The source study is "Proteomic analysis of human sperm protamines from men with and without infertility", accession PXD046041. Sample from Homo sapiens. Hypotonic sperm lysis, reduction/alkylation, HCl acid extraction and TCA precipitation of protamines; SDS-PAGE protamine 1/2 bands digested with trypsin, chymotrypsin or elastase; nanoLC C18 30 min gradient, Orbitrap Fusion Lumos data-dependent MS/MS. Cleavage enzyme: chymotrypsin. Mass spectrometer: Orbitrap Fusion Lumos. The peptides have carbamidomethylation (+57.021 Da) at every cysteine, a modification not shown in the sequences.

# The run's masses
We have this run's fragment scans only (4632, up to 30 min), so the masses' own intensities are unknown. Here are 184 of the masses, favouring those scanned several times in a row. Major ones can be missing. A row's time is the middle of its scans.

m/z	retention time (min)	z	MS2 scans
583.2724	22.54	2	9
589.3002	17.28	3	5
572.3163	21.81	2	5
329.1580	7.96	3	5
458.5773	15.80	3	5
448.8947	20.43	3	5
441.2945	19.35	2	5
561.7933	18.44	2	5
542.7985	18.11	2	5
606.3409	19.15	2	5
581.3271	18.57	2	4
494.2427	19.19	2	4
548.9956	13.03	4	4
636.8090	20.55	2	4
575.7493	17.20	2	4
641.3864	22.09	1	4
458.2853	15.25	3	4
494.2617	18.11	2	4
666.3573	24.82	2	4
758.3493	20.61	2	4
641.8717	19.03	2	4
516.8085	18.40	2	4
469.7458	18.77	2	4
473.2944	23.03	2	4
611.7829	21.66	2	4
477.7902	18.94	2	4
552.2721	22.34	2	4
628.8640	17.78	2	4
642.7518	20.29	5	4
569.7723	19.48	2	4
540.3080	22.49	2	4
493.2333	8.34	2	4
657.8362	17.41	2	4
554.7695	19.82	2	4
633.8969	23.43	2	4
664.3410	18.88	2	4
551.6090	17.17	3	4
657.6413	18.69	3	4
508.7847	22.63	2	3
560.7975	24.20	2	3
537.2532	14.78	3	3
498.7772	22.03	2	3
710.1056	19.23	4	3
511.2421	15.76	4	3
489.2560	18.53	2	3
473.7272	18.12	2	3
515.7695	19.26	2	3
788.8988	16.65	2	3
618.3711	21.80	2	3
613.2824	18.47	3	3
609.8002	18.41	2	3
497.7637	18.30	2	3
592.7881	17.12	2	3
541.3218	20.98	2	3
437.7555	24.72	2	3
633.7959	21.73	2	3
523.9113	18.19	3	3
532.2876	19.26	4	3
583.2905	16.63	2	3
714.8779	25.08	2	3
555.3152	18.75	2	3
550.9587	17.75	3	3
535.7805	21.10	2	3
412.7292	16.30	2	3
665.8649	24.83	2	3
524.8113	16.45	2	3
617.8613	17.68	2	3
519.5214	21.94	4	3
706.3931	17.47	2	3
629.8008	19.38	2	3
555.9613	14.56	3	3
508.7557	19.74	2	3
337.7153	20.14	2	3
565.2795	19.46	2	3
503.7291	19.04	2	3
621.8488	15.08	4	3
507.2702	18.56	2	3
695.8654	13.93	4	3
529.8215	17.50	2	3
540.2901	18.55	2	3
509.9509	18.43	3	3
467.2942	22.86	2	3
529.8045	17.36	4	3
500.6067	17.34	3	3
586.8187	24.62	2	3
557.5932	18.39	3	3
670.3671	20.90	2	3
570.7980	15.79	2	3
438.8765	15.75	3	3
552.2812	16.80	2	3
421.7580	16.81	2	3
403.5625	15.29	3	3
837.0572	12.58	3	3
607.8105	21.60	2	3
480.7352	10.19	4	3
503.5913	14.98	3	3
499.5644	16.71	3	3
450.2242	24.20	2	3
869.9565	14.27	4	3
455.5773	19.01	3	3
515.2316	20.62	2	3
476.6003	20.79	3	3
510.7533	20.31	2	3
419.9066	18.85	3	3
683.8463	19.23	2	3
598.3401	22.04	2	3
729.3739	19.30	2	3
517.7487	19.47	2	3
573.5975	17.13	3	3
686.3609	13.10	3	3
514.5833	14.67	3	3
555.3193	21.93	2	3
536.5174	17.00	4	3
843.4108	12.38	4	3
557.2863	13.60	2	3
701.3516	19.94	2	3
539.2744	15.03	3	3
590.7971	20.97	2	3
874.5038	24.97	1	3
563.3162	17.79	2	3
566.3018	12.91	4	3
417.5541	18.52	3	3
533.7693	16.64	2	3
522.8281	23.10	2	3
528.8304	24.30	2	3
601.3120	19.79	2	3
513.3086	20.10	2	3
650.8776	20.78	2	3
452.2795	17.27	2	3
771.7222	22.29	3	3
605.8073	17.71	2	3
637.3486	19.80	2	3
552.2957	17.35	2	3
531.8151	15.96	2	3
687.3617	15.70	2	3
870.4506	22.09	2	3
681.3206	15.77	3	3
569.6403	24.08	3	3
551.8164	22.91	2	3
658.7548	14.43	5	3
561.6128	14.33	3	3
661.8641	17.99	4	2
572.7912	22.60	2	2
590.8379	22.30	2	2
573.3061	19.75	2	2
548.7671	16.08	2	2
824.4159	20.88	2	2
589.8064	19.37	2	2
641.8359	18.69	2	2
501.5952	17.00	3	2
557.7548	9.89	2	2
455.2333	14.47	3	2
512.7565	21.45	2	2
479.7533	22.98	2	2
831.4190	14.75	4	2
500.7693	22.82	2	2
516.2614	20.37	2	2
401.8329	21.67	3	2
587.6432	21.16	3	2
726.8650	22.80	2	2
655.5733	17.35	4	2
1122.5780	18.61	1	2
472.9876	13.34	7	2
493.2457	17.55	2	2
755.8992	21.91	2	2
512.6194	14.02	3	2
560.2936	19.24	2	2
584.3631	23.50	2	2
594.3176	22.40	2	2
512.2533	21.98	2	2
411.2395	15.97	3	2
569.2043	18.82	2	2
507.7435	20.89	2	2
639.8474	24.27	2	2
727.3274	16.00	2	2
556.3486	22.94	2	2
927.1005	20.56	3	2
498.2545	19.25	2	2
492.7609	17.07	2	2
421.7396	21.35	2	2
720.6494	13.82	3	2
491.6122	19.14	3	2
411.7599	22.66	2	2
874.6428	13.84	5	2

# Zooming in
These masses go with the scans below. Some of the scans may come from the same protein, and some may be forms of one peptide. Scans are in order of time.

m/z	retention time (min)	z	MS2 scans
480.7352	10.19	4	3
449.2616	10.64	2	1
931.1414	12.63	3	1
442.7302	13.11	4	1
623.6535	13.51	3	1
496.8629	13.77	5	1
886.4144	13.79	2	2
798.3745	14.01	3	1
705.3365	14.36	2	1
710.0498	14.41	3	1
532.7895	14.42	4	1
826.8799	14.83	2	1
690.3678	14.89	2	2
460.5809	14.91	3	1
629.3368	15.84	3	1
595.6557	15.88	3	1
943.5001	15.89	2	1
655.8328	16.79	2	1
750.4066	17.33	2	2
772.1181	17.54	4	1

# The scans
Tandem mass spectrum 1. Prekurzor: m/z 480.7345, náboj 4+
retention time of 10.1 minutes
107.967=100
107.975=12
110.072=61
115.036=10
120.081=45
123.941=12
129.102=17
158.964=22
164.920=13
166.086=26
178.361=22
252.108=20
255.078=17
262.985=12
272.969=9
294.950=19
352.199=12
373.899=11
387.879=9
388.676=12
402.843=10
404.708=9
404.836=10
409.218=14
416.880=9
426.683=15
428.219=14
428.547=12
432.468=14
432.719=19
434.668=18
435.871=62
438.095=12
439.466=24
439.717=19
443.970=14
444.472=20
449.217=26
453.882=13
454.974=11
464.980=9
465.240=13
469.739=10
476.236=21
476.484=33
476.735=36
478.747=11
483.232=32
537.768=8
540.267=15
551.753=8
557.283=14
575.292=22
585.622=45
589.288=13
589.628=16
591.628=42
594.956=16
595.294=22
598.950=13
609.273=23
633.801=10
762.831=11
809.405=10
Best hit: HNKQEGRDHDKSKGHF (99%)
Fragment annotation: Imm-H 110.072, Imm-F 120.081, y(1) 166.086, b(2) 252.108, y(6)^2+ 352.199, y(11)^3+ 428.547, b(11)^3+ 449.217, precursor-H2O^4+ 476.236, precursor-NH3^4+ 476.484, precursor-NH3^4+ iso1 476.735, b(8)^2+ 483.232, b(9)^2+ 551.753, y(5)-H2O 557.283, y(5) 575.292, b(15)^3+ 585.622, y(15)^3+ 594.956, y(15)^3+ iso1 595.294, b(10)^2+ 609.273, y(11)-NH3^2+ 633.801, b(14)^2+ 809.405

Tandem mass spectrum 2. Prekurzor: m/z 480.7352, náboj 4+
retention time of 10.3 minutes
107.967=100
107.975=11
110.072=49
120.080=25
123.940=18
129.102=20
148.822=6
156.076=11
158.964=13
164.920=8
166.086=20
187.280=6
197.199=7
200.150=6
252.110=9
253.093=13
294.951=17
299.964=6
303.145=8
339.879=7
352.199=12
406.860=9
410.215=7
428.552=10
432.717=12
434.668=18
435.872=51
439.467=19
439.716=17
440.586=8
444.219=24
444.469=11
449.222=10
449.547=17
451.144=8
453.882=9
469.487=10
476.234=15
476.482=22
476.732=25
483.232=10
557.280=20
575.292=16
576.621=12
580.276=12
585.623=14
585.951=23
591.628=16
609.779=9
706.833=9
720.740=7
Same precursor as scan 1 and at about the same time. Shared peaks include that scan's b(2), b(8)^2+, b(11)^3+, b(15)^3+, y(1), y(5), y(6)^2+ and y(11)^3+.
Best hit: HNKQEGRDHDKSKGHF (99%)
Fragment annotation: Imm-H 110.072, Imm-F 120.080, y(1) 166.086, b(2) 252.110, y(2) 303.145, y(6)^2+ 352.199, int SKGH 410.215, y(11)^3+ 428.552, b(11)^3+ 449.222, precursor-H2O^4+ 476.234, precursor-NH3^4+ 476.482, precursor-NH3^4+ iso1 476.732, b(8)^2+ 483.232, y(5)-H2O 557.280, y(5) 575.292, b(15)^3+ 585.623, y(12)^2+ 706.833

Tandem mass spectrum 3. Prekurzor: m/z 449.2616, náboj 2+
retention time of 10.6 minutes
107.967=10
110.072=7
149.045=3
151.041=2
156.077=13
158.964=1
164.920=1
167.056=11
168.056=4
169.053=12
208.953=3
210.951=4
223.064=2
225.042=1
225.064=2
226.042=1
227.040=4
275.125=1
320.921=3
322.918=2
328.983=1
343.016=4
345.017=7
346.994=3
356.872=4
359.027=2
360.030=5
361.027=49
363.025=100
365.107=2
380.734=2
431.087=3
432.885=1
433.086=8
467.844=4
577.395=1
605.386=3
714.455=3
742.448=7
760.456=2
Best hit: none found

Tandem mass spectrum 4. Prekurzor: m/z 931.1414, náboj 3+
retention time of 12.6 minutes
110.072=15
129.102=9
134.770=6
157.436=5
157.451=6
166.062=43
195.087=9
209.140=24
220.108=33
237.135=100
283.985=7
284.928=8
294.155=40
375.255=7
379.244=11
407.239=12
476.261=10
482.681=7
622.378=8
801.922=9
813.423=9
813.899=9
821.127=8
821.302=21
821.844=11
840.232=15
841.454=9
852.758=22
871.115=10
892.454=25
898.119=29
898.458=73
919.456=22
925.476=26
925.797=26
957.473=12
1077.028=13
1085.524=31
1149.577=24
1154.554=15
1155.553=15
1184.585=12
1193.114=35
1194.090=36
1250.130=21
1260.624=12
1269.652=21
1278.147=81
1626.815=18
Best hit: VHGLSKEQTSVSGAQKGRKQGGSQSSY (60%)
Fragment annotation: Imm-H 110.072, int HG 195.087, a(2) 209.140, b(2) 237.135, b(3) 294.155, a(4) 379.244, b(4) 407.239, b(5)-H2O 476.261, b(6) 622.378, y(26)^3+ 898.119, y(26)^3+ iso1 898.458, precursor-NH3^3+ 925.476, y(21)-NH3^2+ 1077.028, y(21)^2+ 1085.524, y(22)^2+ 1149.577, y(11) 1154.554, y(11) iso1 1155.553, y(23)-NH3^2+ 1184.585, y(23)^2+ 1193.114, y(25)-NH3^2+ 1269.652, y(25)^2+ 1278.147

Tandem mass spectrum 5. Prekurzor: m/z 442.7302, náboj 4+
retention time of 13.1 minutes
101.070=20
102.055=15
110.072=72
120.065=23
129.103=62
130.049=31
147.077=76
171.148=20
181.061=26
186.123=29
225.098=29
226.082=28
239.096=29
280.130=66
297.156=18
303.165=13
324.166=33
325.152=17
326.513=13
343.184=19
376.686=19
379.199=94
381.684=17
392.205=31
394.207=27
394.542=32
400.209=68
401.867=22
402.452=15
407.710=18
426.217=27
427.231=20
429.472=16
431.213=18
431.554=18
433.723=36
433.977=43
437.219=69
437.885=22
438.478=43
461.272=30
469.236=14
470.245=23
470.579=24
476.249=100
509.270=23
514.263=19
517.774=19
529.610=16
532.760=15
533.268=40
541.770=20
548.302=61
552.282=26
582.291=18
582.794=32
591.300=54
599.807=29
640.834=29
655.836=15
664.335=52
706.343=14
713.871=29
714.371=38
Best hit: QNVVEVREEHSSKVQ (99%)
Fragment annotation: a(1) 101.070, Imm-E 102.055, Imm-H 110.072, y(1)-NH3 130.049, y(1) 147.077, b(2)-H2O 225.098, b(2)-NH3 226.082, int SSK 303.165, b(3)-H2O 324.166, b(3)-NH3 325.152, y(6)^2+ 343.184, y(10)^3+ 400.209, y(7)^2+ 407.710, precursor-NH3^4+ 438.478, y(4) 461.272, b(8)-NH3^2+ 469.236, y(12)^3+ 476.249, y(13)^3+ 509.270, int EVRE 514.263, b(9)-H2O^2+ 533.268, y(9)-NH3^2+ 541.770, y(5) 548.302, b(5)-H2O 552.282, y(10)-NH3^2+ 591.300, y(10)^2+ 599.807, y(11)^2+ 664.335, y(12)^2+ 713.871, y(12)^2+ iso1 714.371

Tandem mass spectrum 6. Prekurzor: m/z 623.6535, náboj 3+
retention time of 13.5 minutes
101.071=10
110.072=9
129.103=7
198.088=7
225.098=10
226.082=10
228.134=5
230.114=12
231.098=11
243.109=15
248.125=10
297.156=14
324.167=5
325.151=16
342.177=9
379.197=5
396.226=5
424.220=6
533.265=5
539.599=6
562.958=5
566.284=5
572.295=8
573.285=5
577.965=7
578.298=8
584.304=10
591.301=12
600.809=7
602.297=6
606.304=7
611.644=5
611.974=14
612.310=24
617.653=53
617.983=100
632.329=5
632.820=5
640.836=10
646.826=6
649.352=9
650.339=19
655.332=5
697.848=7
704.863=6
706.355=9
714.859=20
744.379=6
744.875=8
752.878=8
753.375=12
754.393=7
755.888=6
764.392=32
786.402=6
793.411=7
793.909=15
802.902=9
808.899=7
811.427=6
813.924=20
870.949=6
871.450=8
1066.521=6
Compared with scan 5, the neutral mass is about 101.05 Da heavier. Shifted by that mass, divided by the ion's charge: that scan's y(1) to 248.125 (y(2) here), y(5) to 649.352 (y(6) here), y(10)^2+ to 650.339 (y(11)^2+ here), y(11)^2+ to 714.859 (y(12)^2+ here), y(12)^2+ to 764.392 (y(13)^2+ here).
Best hit: QNVVEVREEHSSKVQT (99%)
Fragment annotation: a(1) 101.071, Imm-H 110.072, b(2)-H2O 225.098, b(2)-NH3 226.082, int VQ 228.134, y(2)-H2O 230.114, y(2)-NH3 231.098, b(2) 243.109, y(2) 248.125, b(3)-H2O 324.167, b(3)-NH3 325.151, b(3) 342.177, b(4)-NH3 424.220, b(9)-H2O^2+ 533.265, y(10)^2+ 600.809, b(10)-NH3^2+ 602.297, precursor-H2O^3+ 617.653, precursor-NH3^3+ 617.983, y(6)-NH3 632.329, y(6) 649.352, y(11)^2+ 650.339, b(12)^2+ 697.848, y(12)-NH3^2+ 706.355, y(12)^2+ 714.859, b(13)-H2O^2+ 752.878, b(13)-NH3^2+ 753.375, y(13)-NH3^2+ 755.888, y(13)^2+ 764.392, y(7) 786.402, b(14)-NH3^2+ 802.902, b(14)^2+ 811.427, y(14)^2+ 813.924, y(15)^2+ 870.949, y(15)^2+ iso1 871.450, b(9)-NH3 1066.521

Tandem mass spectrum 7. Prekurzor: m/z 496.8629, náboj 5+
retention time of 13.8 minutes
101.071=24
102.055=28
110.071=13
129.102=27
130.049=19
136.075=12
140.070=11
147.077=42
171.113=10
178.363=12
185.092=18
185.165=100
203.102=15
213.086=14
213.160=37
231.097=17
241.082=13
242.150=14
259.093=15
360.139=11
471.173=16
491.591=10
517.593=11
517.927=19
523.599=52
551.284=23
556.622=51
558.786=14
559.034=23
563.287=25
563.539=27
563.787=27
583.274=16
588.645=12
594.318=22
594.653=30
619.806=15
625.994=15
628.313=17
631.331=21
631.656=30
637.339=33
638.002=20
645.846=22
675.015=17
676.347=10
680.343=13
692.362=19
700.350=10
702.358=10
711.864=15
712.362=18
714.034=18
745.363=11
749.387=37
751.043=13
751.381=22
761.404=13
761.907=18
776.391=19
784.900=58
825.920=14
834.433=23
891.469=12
Best hit: VLQTEELVANKQQRETKNSHQ (99%)
Fragment annotation: Imm-Q 101.071, Imm-E 102.055, Imm-H 110.071, y(1)-NH3 130.049, y(1) 147.077, int VA 171.113, a(2) 185.165, int TE-CO 203.102, int TE-H2O 213.086, b(2) 213.160, int TE 231.097, int EE-H2O 241.082, int LQ 242.150, int EE 259.093, int TEE 360.139, y(13)^3+ 523.599, y(14)^3+ 556.622, y(15)^3+ 594.318, y(15)^3+ iso1 594.653, y(10)-NH3^2+ 619.806, y(10)^2+ 628.313, y(16)^3+ 637.339, y(17)^3+ 680.343, y(11)^2+ 692.362, b(6) 700.350, y(18)^3+ 714.034, y(12)^2+ 749.387, y(13)-NH3^2+ 776.391, y(13)^2+ 784.900, y(14)-NH3^2+ 825.920, y(14)^2+ 834.433

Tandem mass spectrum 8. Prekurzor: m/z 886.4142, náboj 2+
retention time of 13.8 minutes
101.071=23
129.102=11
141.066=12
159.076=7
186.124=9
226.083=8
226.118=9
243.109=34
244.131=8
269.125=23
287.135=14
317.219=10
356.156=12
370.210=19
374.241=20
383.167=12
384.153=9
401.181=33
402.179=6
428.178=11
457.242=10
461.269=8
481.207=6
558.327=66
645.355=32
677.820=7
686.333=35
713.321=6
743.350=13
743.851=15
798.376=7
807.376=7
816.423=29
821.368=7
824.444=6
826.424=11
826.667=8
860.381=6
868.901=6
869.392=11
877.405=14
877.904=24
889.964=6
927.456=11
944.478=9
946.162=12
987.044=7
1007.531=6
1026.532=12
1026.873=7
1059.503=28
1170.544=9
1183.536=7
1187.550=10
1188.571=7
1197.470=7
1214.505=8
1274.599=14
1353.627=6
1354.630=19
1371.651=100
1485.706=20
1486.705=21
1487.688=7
Best hit: GTQNPSQDQGNSPSGKGL (50%); alternatively GTQNPSQDQGNSPSGKGI (50%)
Fragment annotation (first sequence): Imm-Q 101.071, b(2)-H2O 141.066, b(2) 159.076, int GK 186.124, int QN 243.109, b(3)-H2O 269.125, b(3) 287.135, y(3) 317.219, int GNSP 356.156, int PSGK 370.210, y(4) 374.241, b(4)-H2O 383.167, b(4)-NH3 384.153, b(4) 401.181, int PSQD 428.178, y(5) 461.269, b(5)-NH3 481.207, y(6) 558.327, y(7) 645.355, y(14)-NH3^2+ 677.820, y(14)^2+ 686.333, b(7) 713.321, y(15)^2+ 743.350, y(15)^2+ iso1 743.851, y(16)-H2O^2+ 798.376, y(16)^2+ 807.376, y(9) 816.423, precursor-H2O^2+ 877.405, precursor-NH3^2+ 877.904, y(10)-NH3 927.456, y(10) 944.478, y(11) 1059.503, y(12)-NH3 1170.544, y(12) 1187.550, b(12)-NH3 1197.470, b(12) 1214.505, y(13) 1274.599, y(14)-H2O 1353.627, y(14)-NH3 1354.630, y(14) 1371.651, y(15) 1485.706, y(15) iso1 1486.705

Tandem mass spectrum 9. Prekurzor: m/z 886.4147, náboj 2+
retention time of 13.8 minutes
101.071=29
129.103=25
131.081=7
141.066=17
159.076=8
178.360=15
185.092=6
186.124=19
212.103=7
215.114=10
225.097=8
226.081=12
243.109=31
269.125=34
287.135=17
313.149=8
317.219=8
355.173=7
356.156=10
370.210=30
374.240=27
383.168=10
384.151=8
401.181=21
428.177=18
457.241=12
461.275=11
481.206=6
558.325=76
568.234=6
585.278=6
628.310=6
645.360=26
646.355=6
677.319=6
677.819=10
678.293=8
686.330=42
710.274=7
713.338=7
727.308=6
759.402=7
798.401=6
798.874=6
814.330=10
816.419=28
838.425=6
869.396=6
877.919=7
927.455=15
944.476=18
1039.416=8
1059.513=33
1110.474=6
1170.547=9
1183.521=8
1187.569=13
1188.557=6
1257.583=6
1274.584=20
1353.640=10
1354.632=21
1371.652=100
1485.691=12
Best hit: GTQNPSQDQGNSPSGKGL (50%); alternatively GTQNPSQDQGNSPSGKGI (50%)
Fragment annotation (first sequence): Imm-Q 101.071, a(2) 131.081, b(2)-H2O 141.066, b(2) 159.076, int PS 185.092, int GK 186.124, int NP 212.103, int QN-CO 215.114, int QN 243.109, b(3)-H2O 269.125, b(3) 287.135, int PSQ 313.149, y(3) 317.219, int GNSP 356.156, int PSGK 370.210, y(4) 374.240, b(4)-H2O 383.168, b(4)-NH3 384.151, b(4) 401.181, int PSQD 428.177, y(5) 461.275, b(5)-NH3 481.206, y(6) 558.325, b(6)-NH3 568.234, y(12)-H2O^2+ 585.278, y(7) 645.360, y(14)-H2O^2+ 677.319, y(14)-NH3^2+ 677.819, y(14)^2+ 686.330, y(8) 759.402, y(9)-H2O 798.401, y(16)-NH3^2+ 798.874, y(9) 816.419, y(10)-NH3 927.455, y(10) 944.476, y(11) 1059.513, y(12)-NH3 1170.547, y(12) 1187.569, y(13)-NH3 1257.583, y(13) 1274.584, y(14)-H2O 1353.640, y(14)-NH3 1354.632, y(14) 1371.652, y(15) 1485.691

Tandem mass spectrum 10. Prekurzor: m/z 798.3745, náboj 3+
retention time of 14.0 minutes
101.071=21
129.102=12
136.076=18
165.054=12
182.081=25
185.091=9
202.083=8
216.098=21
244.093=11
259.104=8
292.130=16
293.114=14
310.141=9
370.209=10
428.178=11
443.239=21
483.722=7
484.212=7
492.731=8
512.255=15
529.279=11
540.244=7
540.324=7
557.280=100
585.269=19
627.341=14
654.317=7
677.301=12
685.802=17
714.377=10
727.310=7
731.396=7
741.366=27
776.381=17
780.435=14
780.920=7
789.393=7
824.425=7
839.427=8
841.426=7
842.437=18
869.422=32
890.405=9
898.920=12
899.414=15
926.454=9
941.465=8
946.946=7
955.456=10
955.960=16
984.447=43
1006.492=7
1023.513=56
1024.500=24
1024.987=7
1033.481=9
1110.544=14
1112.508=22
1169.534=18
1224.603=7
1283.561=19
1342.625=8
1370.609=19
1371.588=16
Best hit: RGTQNPSQDQGNSPSGKGISSQY (99%)
Fragment annotation: Imm-Q 101.071, Imm-Y 136.076, y(1) 182.081, int PS 185.091, int NS 202.083, int SQ 216.098, int QD 244.093, int GNS 259.104, y(2)-H2O 292.130, y(2)-NH3 293.114, y(2) 310.141, int PSGK 370.209, int PSQD 428.178, b(4) 443.239, b(9)-H2O^2+ 483.722, y(4) 484.212, b(9)^2+ 492.731, y(10)^2+ 512.255, b(5)-NH3 540.244, b(5) 557.280, b(11)^2+ 585.269, y(6) 654.317, b(13)-NH3^2+ 677.301, b(13)^2+ 685.802, b(7) 741.366, y(8) 839.427, a(8) 841.426, b(8) 869.422, b(18)-NH3^2+ 890.405, b(18)^2+ 898.920, b(18)^2+ iso1 899.414, y(9) 926.454, b(19)-NH3^2+ 946.946, b(19)^2+ 955.456, b(19)^2+ iso1 955.960, b(9) 984.447, y(10)-NH3 1006.492, y(10) 1023.513, b(21)-H2O^2+ 1033.481, y(11) 1110.544, b(10) 1112.508, b(11) 1169.534, y(12) 1224.603, b(12) 1283.561, b(13) 1370.609

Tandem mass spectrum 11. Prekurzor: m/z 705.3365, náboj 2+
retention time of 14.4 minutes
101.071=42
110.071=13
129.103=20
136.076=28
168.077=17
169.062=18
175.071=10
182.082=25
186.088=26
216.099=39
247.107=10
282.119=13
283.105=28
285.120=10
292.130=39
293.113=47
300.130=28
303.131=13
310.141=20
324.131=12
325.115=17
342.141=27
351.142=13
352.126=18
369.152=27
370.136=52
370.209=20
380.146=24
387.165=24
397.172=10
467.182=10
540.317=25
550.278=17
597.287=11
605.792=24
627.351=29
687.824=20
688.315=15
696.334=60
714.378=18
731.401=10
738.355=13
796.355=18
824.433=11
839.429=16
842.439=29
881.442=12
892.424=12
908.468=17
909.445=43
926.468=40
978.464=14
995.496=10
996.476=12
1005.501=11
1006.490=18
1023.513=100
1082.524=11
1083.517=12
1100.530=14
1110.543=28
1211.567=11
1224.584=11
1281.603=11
Compared with scan 10, this peptide measures about 983.44 Da lighter. The peaks in common include scan 10's y(1), y(2), y(8), y(10), y(11) and y(12). Shifted by that mass: that scan's b(11) to 186.088 (b(2) here), b(13) to 387.165 (b(4) here).
Best hit: QGNSPSGKGISSQY (99%)
Fragment annotation: a(1) 101.071, Imm-Y 136.076, b(2)-H2O 168.077, b(2)-NH3 169.062, int SS 175.071, y(1) 182.082, b(2) 186.088, int SQ 216.099, b(3)-H2O 282.119, b(3)-NH3 283.105, int SSQ-H2O 285.120, y(2)-H2O 292.130, y(2)-NH3 293.113, b(3) 300.130, int SSQ 303.131, y(2) 310.141, b(4)-H2O 369.152, b(4)-NH3 370.136, int PSGK 370.209, y(3)-NH3 380.146, b(4) 387.165, y(3) 397.172, b(5)-NH3 467.182, int PSGKGI 540.317, y(5) 597.287, b(13)-H2O^2+ 605.792, precursor-H2O^2+ 696.334, b(8)-H2O 738.355, b(9)-NH3 796.355, y(8) 839.429, b(10)-H2O 908.468, b(10)-NH3 909.445, b(10) 926.468, b(11)-H2O 995.496, b(11)-NH3 996.476, y(10)-H2O 1005.501, y(10)-NH3 1006.490, y(10) 1023.513, b(12)-H2O 1082.524, b(12)-NH3 1083.517, b(12) 1100.530, y(11) 1110.543, b(13)-NH3 1211.567, y(12) 1224.584, y(13) 1281.603

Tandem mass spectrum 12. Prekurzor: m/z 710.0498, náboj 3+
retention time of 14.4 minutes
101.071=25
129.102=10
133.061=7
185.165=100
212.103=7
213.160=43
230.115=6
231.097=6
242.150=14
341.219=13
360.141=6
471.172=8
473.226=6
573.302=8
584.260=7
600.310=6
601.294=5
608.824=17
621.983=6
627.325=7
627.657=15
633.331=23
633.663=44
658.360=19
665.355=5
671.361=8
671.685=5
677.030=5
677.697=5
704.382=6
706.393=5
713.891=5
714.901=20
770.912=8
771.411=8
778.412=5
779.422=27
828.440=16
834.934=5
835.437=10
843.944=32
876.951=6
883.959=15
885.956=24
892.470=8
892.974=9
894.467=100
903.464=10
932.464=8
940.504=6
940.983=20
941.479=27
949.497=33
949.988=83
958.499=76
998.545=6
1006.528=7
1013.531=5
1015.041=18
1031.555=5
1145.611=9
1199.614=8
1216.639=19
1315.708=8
Compared with scan 7, the neutral mass is about 352.15 Da lighter. The peaks in common include that scan's b(2). Moved by the same mass, divided by the ion's charge: scan 7's y(12)^2+ to 573.302 (y(9)^2+ here), y(13)^2+ to 608.824 (y(10)^2+ here), y(14)^2+ to 658.360 (y(11)^2+ here).
Best hit: VLQTEELVANKQQRETKN (99%)
Fragment annotation: Imm-Q 101.071, y(1) 133.061, a(2) 185.165, int QT-H2O 212.103, b(2) 213.160, int QT 230.115, int TE 231.097, int LQ 242.150, b(3) 341.219, int TEE 360.141, int TEEL 473.226, y(9)^2+ 573.302, y(10)-NH3^2+ 600.310, y(10)^2+ 608.824, y(11)^2+ 658.360, y(17)^3+ 677.030, precursor-NH3^3+ 704.382, y(12)-NH3^2+ 706.393, y(12)^2+ 714.901, y(13)-NH3^2+ 770.912, y(13)-NH3^2+ iso1 771.411, y(13)^2+ 779.422, y(14)-H2O^2+ 834.934, y(14)-NH3^2+ 835.437, y(14)^2+ 843.944, y(15)-NH3^2+ 885.956, y(15)^2+ 894.467, y(7) 903.464, y(16)-H2O^2+ 949.497, y(16)-NH3^2+ 949.988, y(16)^2+ 958.499, b(17)^2+ 998.545, y(17)-NH3^2+ 1006.528, y(17)^2+ 1015.041, y(8) 1031.555, y(9) 1145.611, y(10)-NH3 1199.614, y(10) 1216.639, y(11) 1315.708

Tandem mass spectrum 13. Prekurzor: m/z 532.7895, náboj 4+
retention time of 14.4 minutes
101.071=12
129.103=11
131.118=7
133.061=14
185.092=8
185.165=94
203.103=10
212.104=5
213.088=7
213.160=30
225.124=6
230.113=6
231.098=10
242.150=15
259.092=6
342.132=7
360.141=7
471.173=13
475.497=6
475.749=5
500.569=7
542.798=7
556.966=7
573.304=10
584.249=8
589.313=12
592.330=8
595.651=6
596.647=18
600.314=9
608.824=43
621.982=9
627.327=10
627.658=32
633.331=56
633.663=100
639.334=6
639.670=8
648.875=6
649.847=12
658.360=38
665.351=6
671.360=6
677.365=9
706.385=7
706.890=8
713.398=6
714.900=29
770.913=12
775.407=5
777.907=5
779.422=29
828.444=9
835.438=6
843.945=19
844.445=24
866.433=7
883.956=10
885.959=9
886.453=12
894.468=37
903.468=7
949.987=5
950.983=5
Same neutral mass as scan 12, in a different charge state and at about the same time. The peaks in common include that scan's y(7), y(9)^2+, y(10)^2+, y(11)^2+, y(12)^2+, y(13)^2+, y(14)^2+ and y(15)^2+.
Best hit: VLQTEELVANKQQRETKN (99%)
Fragment annotation: Imm-Q 101.071, y(1) 133.061, a(2) 185.165, int TE-CO 203.103, int QT-H2O 212.104, int TE-H2O 213.088, b(2) 213.160, int QT 230.113, int TE 231.098, int LQ 242.150, int EE 259.092, int TEE-H2O 342.132, int TEE 360.141, y(9)^2+ 573.304, y(15)^3+ 596.647, y(10)-NH3^2+ 600.314, y(10)^2+ 608.824, y(16)^3+ 639.334, y(16)^3+ iso1 639.670, y(11)-NH3^2+ 649.847, y(11)^2+ 658.360, y(12)-NH3^2+ 706.385, y(12)-NH3^2+ iso1 706.890, y(12)^2+ 714.900, y(13)-NH3^2+ 770.913, y(6) 775.407, y(13)^2+ 779.422, y(14)-NH3^2+ 835.438, y(14)^2+ 843.945, y(14)^2+ iso1 844.445, y(15)-NH3^2+ 885.959, y(15)-NH3^2+ iso1 886.453, y(15)^2+ 894.468, y(7) 903.468, y(16)-NH3^2+ 949.987

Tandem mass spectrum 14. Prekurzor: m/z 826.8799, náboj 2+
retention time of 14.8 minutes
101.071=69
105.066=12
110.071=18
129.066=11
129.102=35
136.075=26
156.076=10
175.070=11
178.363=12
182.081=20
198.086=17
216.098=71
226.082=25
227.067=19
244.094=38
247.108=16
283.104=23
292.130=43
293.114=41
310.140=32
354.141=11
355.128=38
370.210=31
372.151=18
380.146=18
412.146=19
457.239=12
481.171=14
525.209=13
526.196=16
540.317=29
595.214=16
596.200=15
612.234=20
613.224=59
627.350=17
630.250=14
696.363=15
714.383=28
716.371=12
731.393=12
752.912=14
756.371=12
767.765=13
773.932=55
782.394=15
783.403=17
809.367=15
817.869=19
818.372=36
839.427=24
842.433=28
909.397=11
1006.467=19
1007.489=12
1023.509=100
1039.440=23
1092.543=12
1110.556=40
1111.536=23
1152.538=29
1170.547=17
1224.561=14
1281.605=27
Against scan 11, this peptide measures about 243.09 Da heavier. Shared peaks include that scan's y(1), y(2), y(8), y(10) and y(13). Moved by the same mass: scan 11's b(4) to 630.250 (b(6) here).
Best hit: QDQGNSPSGKGISSQY (99%)
Fragment annotation: a(1) 101.071, Imm-Y 136.075, int SS 175.070, y(1) 182.081, a(2) 216.098, b(2)-H2O 226.082, b(2)-NH3 227.067, b(2) 244.094, y(2)-H2O 292.130, y(2)-NH3 293.114, y(2) 310.140, b(3)-H2O 354.141, b(3)-NH3 355.128, int PSGK 370.210, b(3) 372.151, y(3)-NH3 380.146, b(4)-NH3 412.146, b(5)-H2O 525.209, int PSGKGI 540.317, b(6)-H2O 612.234, b(6)-NH3 613.224, b(6) 630.250, precursor-H2O^2+ 817.869, precursor-NH3^2+ 818.372, y(8) 839.427, y(10) 1023.509, b(11)-NH3 1039.440, b(12)-NH3 1152.538, y(13) 1281.605

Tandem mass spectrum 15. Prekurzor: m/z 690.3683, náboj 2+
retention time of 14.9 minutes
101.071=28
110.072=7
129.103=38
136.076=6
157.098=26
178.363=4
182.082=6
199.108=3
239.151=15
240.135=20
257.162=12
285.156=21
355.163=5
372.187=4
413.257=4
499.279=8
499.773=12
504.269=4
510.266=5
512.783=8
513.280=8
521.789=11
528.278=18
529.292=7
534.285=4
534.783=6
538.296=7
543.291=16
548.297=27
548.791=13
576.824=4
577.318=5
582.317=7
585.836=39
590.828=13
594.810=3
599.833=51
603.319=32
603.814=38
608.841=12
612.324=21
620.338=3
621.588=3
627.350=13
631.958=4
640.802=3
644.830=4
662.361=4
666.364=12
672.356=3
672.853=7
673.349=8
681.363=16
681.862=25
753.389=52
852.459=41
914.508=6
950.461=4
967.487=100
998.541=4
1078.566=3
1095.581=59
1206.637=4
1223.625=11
Best hit: GVQKDVSQRSIY (99%)
Fragment annotation: Imm-Q 101.071, a(2) 129.103, Imm-Y 136.076, b(2) 157.098, y(1) 182.082, a(3) 257.162, b(3) 285.156, int QKD 372.187, b(4) 413.257, b(9)^2+ 499.773, b(5)-H2O 510.266, b(5) 528.278, b(10)-H2O^2+ 534.285, b(10)-NH3^2+ 534.783, y(4) 538.296, b(10)^2+ 543.291, y(9)^2+ 548.297, b(11)-H2O^2+ 590.828, b(11)^2+ 599.833, y(10)-H2O^2+ 603.319, y(10)-NH3^2+ 603.814, y(10)^2+ 612.324, b(6) 627.350, y(5) 666.364, precursor-H2O^2+ 681.363, precursor-NH3^2+ 681.862, y(6) 753.389, y(7) 852.459, y(8)-NH3 950.461, y(8) 967.487, b(9) 998.541, y(9)-NH3 1078.566, y(9) 1095.581, y(10) 1223.625

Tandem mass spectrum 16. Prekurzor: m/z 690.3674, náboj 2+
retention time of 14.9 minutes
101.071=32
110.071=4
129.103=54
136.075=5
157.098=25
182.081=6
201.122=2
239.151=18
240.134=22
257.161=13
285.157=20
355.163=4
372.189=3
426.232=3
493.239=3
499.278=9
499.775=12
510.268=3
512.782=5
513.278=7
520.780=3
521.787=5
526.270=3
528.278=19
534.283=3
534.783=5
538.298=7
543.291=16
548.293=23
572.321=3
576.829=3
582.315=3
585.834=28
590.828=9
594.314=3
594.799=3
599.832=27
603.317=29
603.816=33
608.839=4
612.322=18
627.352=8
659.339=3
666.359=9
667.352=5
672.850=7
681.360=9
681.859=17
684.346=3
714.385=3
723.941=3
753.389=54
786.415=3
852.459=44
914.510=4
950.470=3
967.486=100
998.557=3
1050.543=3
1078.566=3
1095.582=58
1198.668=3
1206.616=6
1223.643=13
The same precursor as scan 15 and at about the same time. The peaks in common include that scan's y(5), y(6), y(7), y(8), y(9), y(9)^2+, y(10) and y(10)^2+.
Best hit: GVQKDVSQRSIY (99%)
Fragment annotation: Imm-Q 101.071, a(2) 129.103, Imm-Y 136.075, b(2) 157.098, y(1) 182.081, int SI 201.122, a(3) 257.161, b(3) 285.157, int QKD 372.189, b(9)^2+ 499.775, b(5)-H2O 510.268, b(5) 528.278, b(10)-H2O^2+ 534.283, b(10)-NH3^2+ 534.783, y(4) 538.298, b(10)^2+ 543.291, y(9)^2+ 548.293, b(11)-H2O^2+ 590.828, b(11)^2+ 599.832, y(10)-H2O^2+ 603.317, y(10)-NH3^2+ 603.816, y(10)^2+ 612.322, b(6) 627.352, y(5) 666.359, precursor-H2O^2+ 681.360, precursor-NH3^2+ 681.859, b(7) 714.385, y(6) 753.389, y(7) 852.459, y(8)-NH3 950.470, y(8) 967.486, y(9)-NH3 1078.566, y(9) 1095.582, b(11) 1198.668, y(10)-NH3 1206.616, y(10) 1223.643

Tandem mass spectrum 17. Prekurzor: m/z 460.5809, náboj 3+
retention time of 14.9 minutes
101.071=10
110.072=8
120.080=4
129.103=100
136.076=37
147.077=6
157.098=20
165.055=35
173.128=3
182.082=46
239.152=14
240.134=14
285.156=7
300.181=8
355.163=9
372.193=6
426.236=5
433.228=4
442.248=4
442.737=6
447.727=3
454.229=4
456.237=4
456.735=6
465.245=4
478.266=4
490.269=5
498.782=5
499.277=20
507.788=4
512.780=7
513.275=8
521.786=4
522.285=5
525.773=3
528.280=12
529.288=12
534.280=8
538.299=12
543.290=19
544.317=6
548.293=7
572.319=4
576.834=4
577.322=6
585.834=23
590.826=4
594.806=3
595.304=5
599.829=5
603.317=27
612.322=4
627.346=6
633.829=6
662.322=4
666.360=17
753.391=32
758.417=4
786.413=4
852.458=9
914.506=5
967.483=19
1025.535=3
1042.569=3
Same neutral mass as scan 16, at another charge and at about the same time. The peaks in common include that scan's y(1), y(4), y(5), y(6), y(7), y(8), y(9)^2+ and y(10)^2+.
Best hit: GVQKDVSQRSIY (99%)
Fragment annotation: Imm-Q 101.071, a(2) 129.103, Imm-Y 136.076, b(2) 157.098, y(1) 182.082, b(3) 285.156, b(5) 528.280, b(10)-H2O^2+ 534.280, y(4) 538.299, b(10)^2+ 543.290, y(9)^2+ 548.293, b(11)-H2O^2+ 590.826, b(11)^2+ 599.829, y(10)-H2O^2+ 603.317, y(10)^2+ 612.322, b(6) 627.346, y(5) 666.360, y(6) 753.391, y(7) 852.458, y(8) 967.483

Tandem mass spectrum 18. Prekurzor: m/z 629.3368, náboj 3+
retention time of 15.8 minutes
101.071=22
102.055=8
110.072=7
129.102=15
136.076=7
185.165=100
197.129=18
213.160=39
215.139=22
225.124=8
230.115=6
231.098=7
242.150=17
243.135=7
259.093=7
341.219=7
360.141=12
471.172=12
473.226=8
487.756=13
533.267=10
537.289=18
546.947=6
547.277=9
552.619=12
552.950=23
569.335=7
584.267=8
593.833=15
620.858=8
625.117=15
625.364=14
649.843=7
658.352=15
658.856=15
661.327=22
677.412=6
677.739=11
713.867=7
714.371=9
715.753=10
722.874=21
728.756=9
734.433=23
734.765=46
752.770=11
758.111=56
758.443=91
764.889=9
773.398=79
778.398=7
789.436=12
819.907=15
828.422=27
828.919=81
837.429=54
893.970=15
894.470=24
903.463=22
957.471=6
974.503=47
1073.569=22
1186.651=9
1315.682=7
Against scan 12, the neutral mass is about 242.14 Da lighter. Shared peaks include scan 12's b(2) and b(3). Moved by the same mass, divided by the ion's charge: scan 12's y(7) to 661.327 (y(5) here), y(9) to 903.463 (y(7) here), y(10) to 974.503 (y(8) here), y(10)^2+ to 487.756 (y(8)^2+ here), y(11) to 1073.569 (y(9) here).
Best hit: VLQTEELVANKQQRET (99%)
Fragment annotation: Imm-Q 101.071, y(1)-H2O 102.055, a(2) 185.165, b(2) 213.160, int EL-CO 215.139, int EL-H2O 225.124, int QT 230.115, y(2)-H2O 231.098, int LQ 242.150, int EL 243.135, int EE 259.093, b(3) 341.219, int TEE 360.141, int TEEL 473.226, y(8)^2+ 487.756, y(4) 533.267, y(9)^2+ 537.289, y(10)^2+ 593.833, y(11)-NH3^2+ 649.843, y(11)^2+ 658.352, y(11)^2+ iso1 658.856, y(5) 661.327, y(12)-H2O^2+ 713.867, y(12)-H2O^2+ iso1 714.371, y(12)^2+ 722.874, y(13)-NH3^2+ 764.889, y(13)^2+ 773.398, y(14)-H2O^2+ 828.422, y(14)-NH3^2+ 828.919, y(14)^2+ 837.429, y(15)^2+ 893.970, y(15)^2+ iso1 894.470, y(7) 903.463, y(8)-NH3 957.471, y(8) 974.503, y(9) 1073.569, y(10) 1186.651

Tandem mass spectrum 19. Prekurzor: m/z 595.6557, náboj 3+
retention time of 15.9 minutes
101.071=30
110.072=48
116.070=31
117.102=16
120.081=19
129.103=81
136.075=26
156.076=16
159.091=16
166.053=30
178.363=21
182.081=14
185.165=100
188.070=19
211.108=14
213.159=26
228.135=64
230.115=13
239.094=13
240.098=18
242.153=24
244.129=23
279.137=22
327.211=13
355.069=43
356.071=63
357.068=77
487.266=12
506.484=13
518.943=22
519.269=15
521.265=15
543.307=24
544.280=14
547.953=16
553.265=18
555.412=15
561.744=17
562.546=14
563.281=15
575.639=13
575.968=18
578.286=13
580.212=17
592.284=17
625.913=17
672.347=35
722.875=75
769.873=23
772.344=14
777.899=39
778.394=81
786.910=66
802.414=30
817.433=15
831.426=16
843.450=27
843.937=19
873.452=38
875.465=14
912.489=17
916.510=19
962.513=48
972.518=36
Compared with scan 18, this peptide measures about 101.04 Da lighter. Shared peaks include scan 18's b(2). Moved by the same mass, divided by the ion's charge: scan 18's y(7) to 802.414 (y(6) here), y(8) to 873.452 (y(7) here), y(9) to 972.518 (y(8) here), y(10)^2+ to 543.307 (y(9)^2+ here), y(12)^2+ to 672.347 (y(11)^2+ here).
Best hit: VLQTEELVANKQQRE (99%)
Fragment annotation: Imm-Q 101.071, a(2) 185.165, b(2) 213.159, y(9)^2+ 543.307, y(11)^2+ 672.347, y(12)^2+ 722.875, y(13)-H2O^2+ 777.899, y(13)-NH3^2+ 778.394, y(13)^2+ 786.910, y(6) 802.414, y(14)^2+ 843.450, y(7) 873.452, b(8) 912.489, y(8) 972.518

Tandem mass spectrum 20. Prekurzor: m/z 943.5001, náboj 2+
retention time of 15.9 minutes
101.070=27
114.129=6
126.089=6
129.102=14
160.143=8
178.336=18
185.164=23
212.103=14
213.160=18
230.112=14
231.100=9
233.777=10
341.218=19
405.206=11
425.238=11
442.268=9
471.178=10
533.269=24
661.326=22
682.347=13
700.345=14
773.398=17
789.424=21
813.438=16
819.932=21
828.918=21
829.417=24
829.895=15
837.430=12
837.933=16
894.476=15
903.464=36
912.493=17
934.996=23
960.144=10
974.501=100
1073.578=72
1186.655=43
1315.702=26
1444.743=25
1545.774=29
Same neutral mass as scan 18, in a different charge state and at about the same time. The peaks in common include scan 18's y(4), y(5), y(7), y(8), y(9), y(10), y(13)^2+ and y(14)^2+.
Best hit: VLQTEELVANKQQRET (99%)
Fragment annotation: Imm-Q 101.070, a(2) 185.164, int QT-H2O 212.103, b(2) 213.160, int QT 230.112, y(2)-H2O 231.100, b(3) 341.218, y(3) 405.206, b(4)-NH3 425.238, b(4) 442.268, y(4) 533.269, y(5) 661.326, b(6)-H2O 682.347, b(6) 700.345, y(13)^2+ 773.398, y(6) 789.424, b(7) 813.438, y(14)-NH3^2+ 828.918, y(14)-NH3^2+ iso1 829.417, y(14)^2+ 837.430, y(14)^2+ iso1 837.933, y(7) 903.464, b(8) 912.493, precursor-NH3^2+ 934.996, y(8) 974.501, y(9) 1073.578, y(10) 1186.655, y(11) 1315.702, y(12) 1444.743, y(13) 1545.774

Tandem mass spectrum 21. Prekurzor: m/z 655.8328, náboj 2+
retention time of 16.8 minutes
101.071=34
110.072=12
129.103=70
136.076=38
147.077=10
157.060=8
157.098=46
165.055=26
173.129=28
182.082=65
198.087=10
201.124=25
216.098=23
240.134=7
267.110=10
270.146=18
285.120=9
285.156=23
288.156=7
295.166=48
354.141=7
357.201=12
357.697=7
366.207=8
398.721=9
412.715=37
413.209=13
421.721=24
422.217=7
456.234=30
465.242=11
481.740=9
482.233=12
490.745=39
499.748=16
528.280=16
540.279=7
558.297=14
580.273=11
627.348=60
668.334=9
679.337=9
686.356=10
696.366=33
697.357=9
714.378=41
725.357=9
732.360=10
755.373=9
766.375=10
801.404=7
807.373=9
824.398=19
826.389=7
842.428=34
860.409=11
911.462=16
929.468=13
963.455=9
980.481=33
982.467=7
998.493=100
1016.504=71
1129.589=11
Best hit: GVQKDVSQSSIY (99%)
Fragment annotation: Imm-Q 101.071, a(2) 129.103, Imm-Y 136.076, b(2) 157.098, int SI-CO 173.129, y(1) 182.082, int SQ-H2O 198.087, int SI 201.124, int SQ 216.098, int SSI-H2O 270.146, b(3) 285.156, int SSI 288.156, y(2) 295.166, b(7)^2+ 357.697, b(8)-H2O^2+ 412.715, b(8)-NH3^2+ 413.209, b(8)^2+ 421.721, b(9)-H2O^2+ 456.234, b(9)^2+ 465.242, b(10)-H2O^2+ 499.748, b(5) 528.280, b(6) 627.348, b(7)-H2O 696.366, b(7)-NH3 697.357, b(7) 714.378, b(9)-H2O 911.462, b(9) 929.468, b(10)-H2O 998.493, b(10) 1016.504, b(11) 1129.589

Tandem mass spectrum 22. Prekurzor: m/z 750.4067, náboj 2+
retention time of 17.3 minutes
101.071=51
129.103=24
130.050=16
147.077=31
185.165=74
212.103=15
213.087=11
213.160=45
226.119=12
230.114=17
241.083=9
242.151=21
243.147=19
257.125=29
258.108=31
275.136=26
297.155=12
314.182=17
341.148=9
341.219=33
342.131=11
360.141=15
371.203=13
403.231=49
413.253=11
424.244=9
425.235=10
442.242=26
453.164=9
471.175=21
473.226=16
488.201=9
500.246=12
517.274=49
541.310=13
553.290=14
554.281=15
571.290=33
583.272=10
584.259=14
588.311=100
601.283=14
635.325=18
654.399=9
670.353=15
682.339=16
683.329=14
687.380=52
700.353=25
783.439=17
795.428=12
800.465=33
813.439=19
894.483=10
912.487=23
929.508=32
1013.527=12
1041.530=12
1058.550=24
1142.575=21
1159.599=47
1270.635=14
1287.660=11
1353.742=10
Against scan 19, this peptide measures about 285.15 Da lighter. Recurring here: scan 19's b(2). Shifted by that mass: that scan's y(6) to 517.274 (y(4) here), y(7) to 588.311 (y(5) here), y(8) to 687.380 (y(6) here).
Best hit: VLQTEELVANKQQ (99%)
Fragment annotation: Imm-Q 101.071, y(1)-NH3 130.050, y(1) 147.077, a(2) 185.165, int QT-H2O 212.103, b(2) 213.160, int QT 230.114, int LQ 242.151, int NK 243.147, y(2)-H2O 257.125, y(2)-NH3 258.108, y(2) 275.136, int ANK 314.182, b(3) 341.219, int TEE-H2O 342.131, int TEE 360.141, int NKQ 371.203, y(3) 403.231, int VANK 413.253, int ANKQ 442.242, int TEEL 473.226, int QTEE 488.201, y(4)-NH3 500.246, y(4) 517.274, b(5)-NH3 554.281, y(5)-NH3 571.290, y(5) 588.311, y(11)-H2O^2+ 635.325, y(6)-NH3 670.353, b(6)-H2O 682.339, b(6)-NH3 683.329, y(6) 687.380, b(6) 700.353, y(7)-NH3 783.439, b(7)-H2O 795.428, y(7) 800.465, b(7) 813.439, y(8) 929.508, y(9)-NH3 1041.530, y(9) 1058.550, y(10)-NH3 1142.575, y(10) 1159.599, y(11)-NH3 1270.635, y(11) 1287.660, b(12) 1353.742

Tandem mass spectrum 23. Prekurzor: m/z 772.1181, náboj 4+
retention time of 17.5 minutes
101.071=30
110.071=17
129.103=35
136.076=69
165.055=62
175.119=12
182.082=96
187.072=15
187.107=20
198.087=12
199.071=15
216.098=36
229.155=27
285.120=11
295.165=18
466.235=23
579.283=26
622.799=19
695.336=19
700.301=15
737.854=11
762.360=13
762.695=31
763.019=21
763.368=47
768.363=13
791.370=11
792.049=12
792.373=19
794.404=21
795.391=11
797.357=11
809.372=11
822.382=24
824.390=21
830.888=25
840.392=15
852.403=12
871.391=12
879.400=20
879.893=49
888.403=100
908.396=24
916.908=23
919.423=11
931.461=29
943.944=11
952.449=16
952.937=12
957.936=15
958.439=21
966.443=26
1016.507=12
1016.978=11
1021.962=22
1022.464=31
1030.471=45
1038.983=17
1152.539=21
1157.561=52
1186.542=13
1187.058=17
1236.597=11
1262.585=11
Best hit: QSSSTEERRLHYGEN[Deamidated]GVQKDVSQSSIY (90%)
Fragment annotation: a(1) 101.071, Imm-H 110.071, Imm-Y 136.076, y(1) 182.082, int GE 187.072, int VS 187.107, b(2)-H2O 198.087, b(2)-NH3 199.071, b(2) 216.098, b(3)-H2O 285.120, y(2) 295.165, y(5)-H2O 579.283, b(12)^2+ 737.854, b(20)^3+ 768.363, b(14)-NH3^2+ 822.382, b(14)^2+ 830.888, b(15)-H2O^2+ 879.400, b(15)-NH3^2+ 879.893, b(15)^2+ 888.403, b(16)-NH3^2+ 908.396, b(16)^2+ 916.908, b(17)-NH3^2+ 957.936, b(17)-NH3^2+ iso1 958.439, b(17)^2+ 966.443, b(18)-NH3^2+ 1021.962, b(18)-NH3^2+ iso1 1022.464, b(18)^2+ 1030.471, b(10)-NH3 1157.561, y(11)-NH3 1236.597

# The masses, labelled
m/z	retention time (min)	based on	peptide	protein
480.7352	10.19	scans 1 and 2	HNKQEGRDHDKSKGHF	SEMG1
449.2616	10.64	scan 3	unknown	-
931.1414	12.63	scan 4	VHGLSKEQTSVSGAQKGRKQGGSQSSY (uncertain)	SEMG1, if the peptide is right
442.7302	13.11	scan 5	QNVVEVREEHSSKVQ	SEMG1
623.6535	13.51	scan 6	QNVVEVREEHSSKVQT	SEMG1
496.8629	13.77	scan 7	VLQTEELVANKQQRETKNSHQ	SEMG1
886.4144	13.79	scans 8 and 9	GTQNPSQDQGNSPSGKGL (I or L uncertain)	SEMG1 (or a close relative)
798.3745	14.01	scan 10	RGTQNPSQDQGNSPSGKGISSQY	SEMG1
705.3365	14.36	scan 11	QGNSPSGKGISSQY	SEMG1
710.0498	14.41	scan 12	VLQTEELVANKQQRETKN	SEMG1
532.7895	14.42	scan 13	VLQTEELVANKQQRETKN	SEMG1
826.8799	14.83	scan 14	QDQGNSPSGKGISSQY	SEMG1
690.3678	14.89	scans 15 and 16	GVQKDVSQRSIY	SEMG1
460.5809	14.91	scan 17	GVQKDVSQRSIY	SEMG1
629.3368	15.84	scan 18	VLQTEELVANKQQRET	SEMG1
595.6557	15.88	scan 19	VLQTEELVANKQQRE	SEMG1
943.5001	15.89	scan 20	VLQTEELVANKQQRET	SEMG1
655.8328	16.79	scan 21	GVQKDVSQSSIY	SEMG1
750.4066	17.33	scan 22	VLQTEELVANKQQ	SEMG1
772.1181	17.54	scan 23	QSSSTEERRLHYGEN[Deamidated]GVQKDVSQSSIY	SEMG1

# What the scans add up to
- Scans 1, 2, 5, 6, 7, 8, 9, 10, 11, 12, 13, 14, 15, 16, 17, 18, 19, 20, 21, 22 and 23: 15 peptides of Semenogelin-1 (SEMG1, P04279). These scans cover residues 108-123, 137-159, 195-215, 221-236, 289-315 and 364-375 of its 462 residues. 1 of the peptides could also come from a close relative. Scan 4 may belong here too.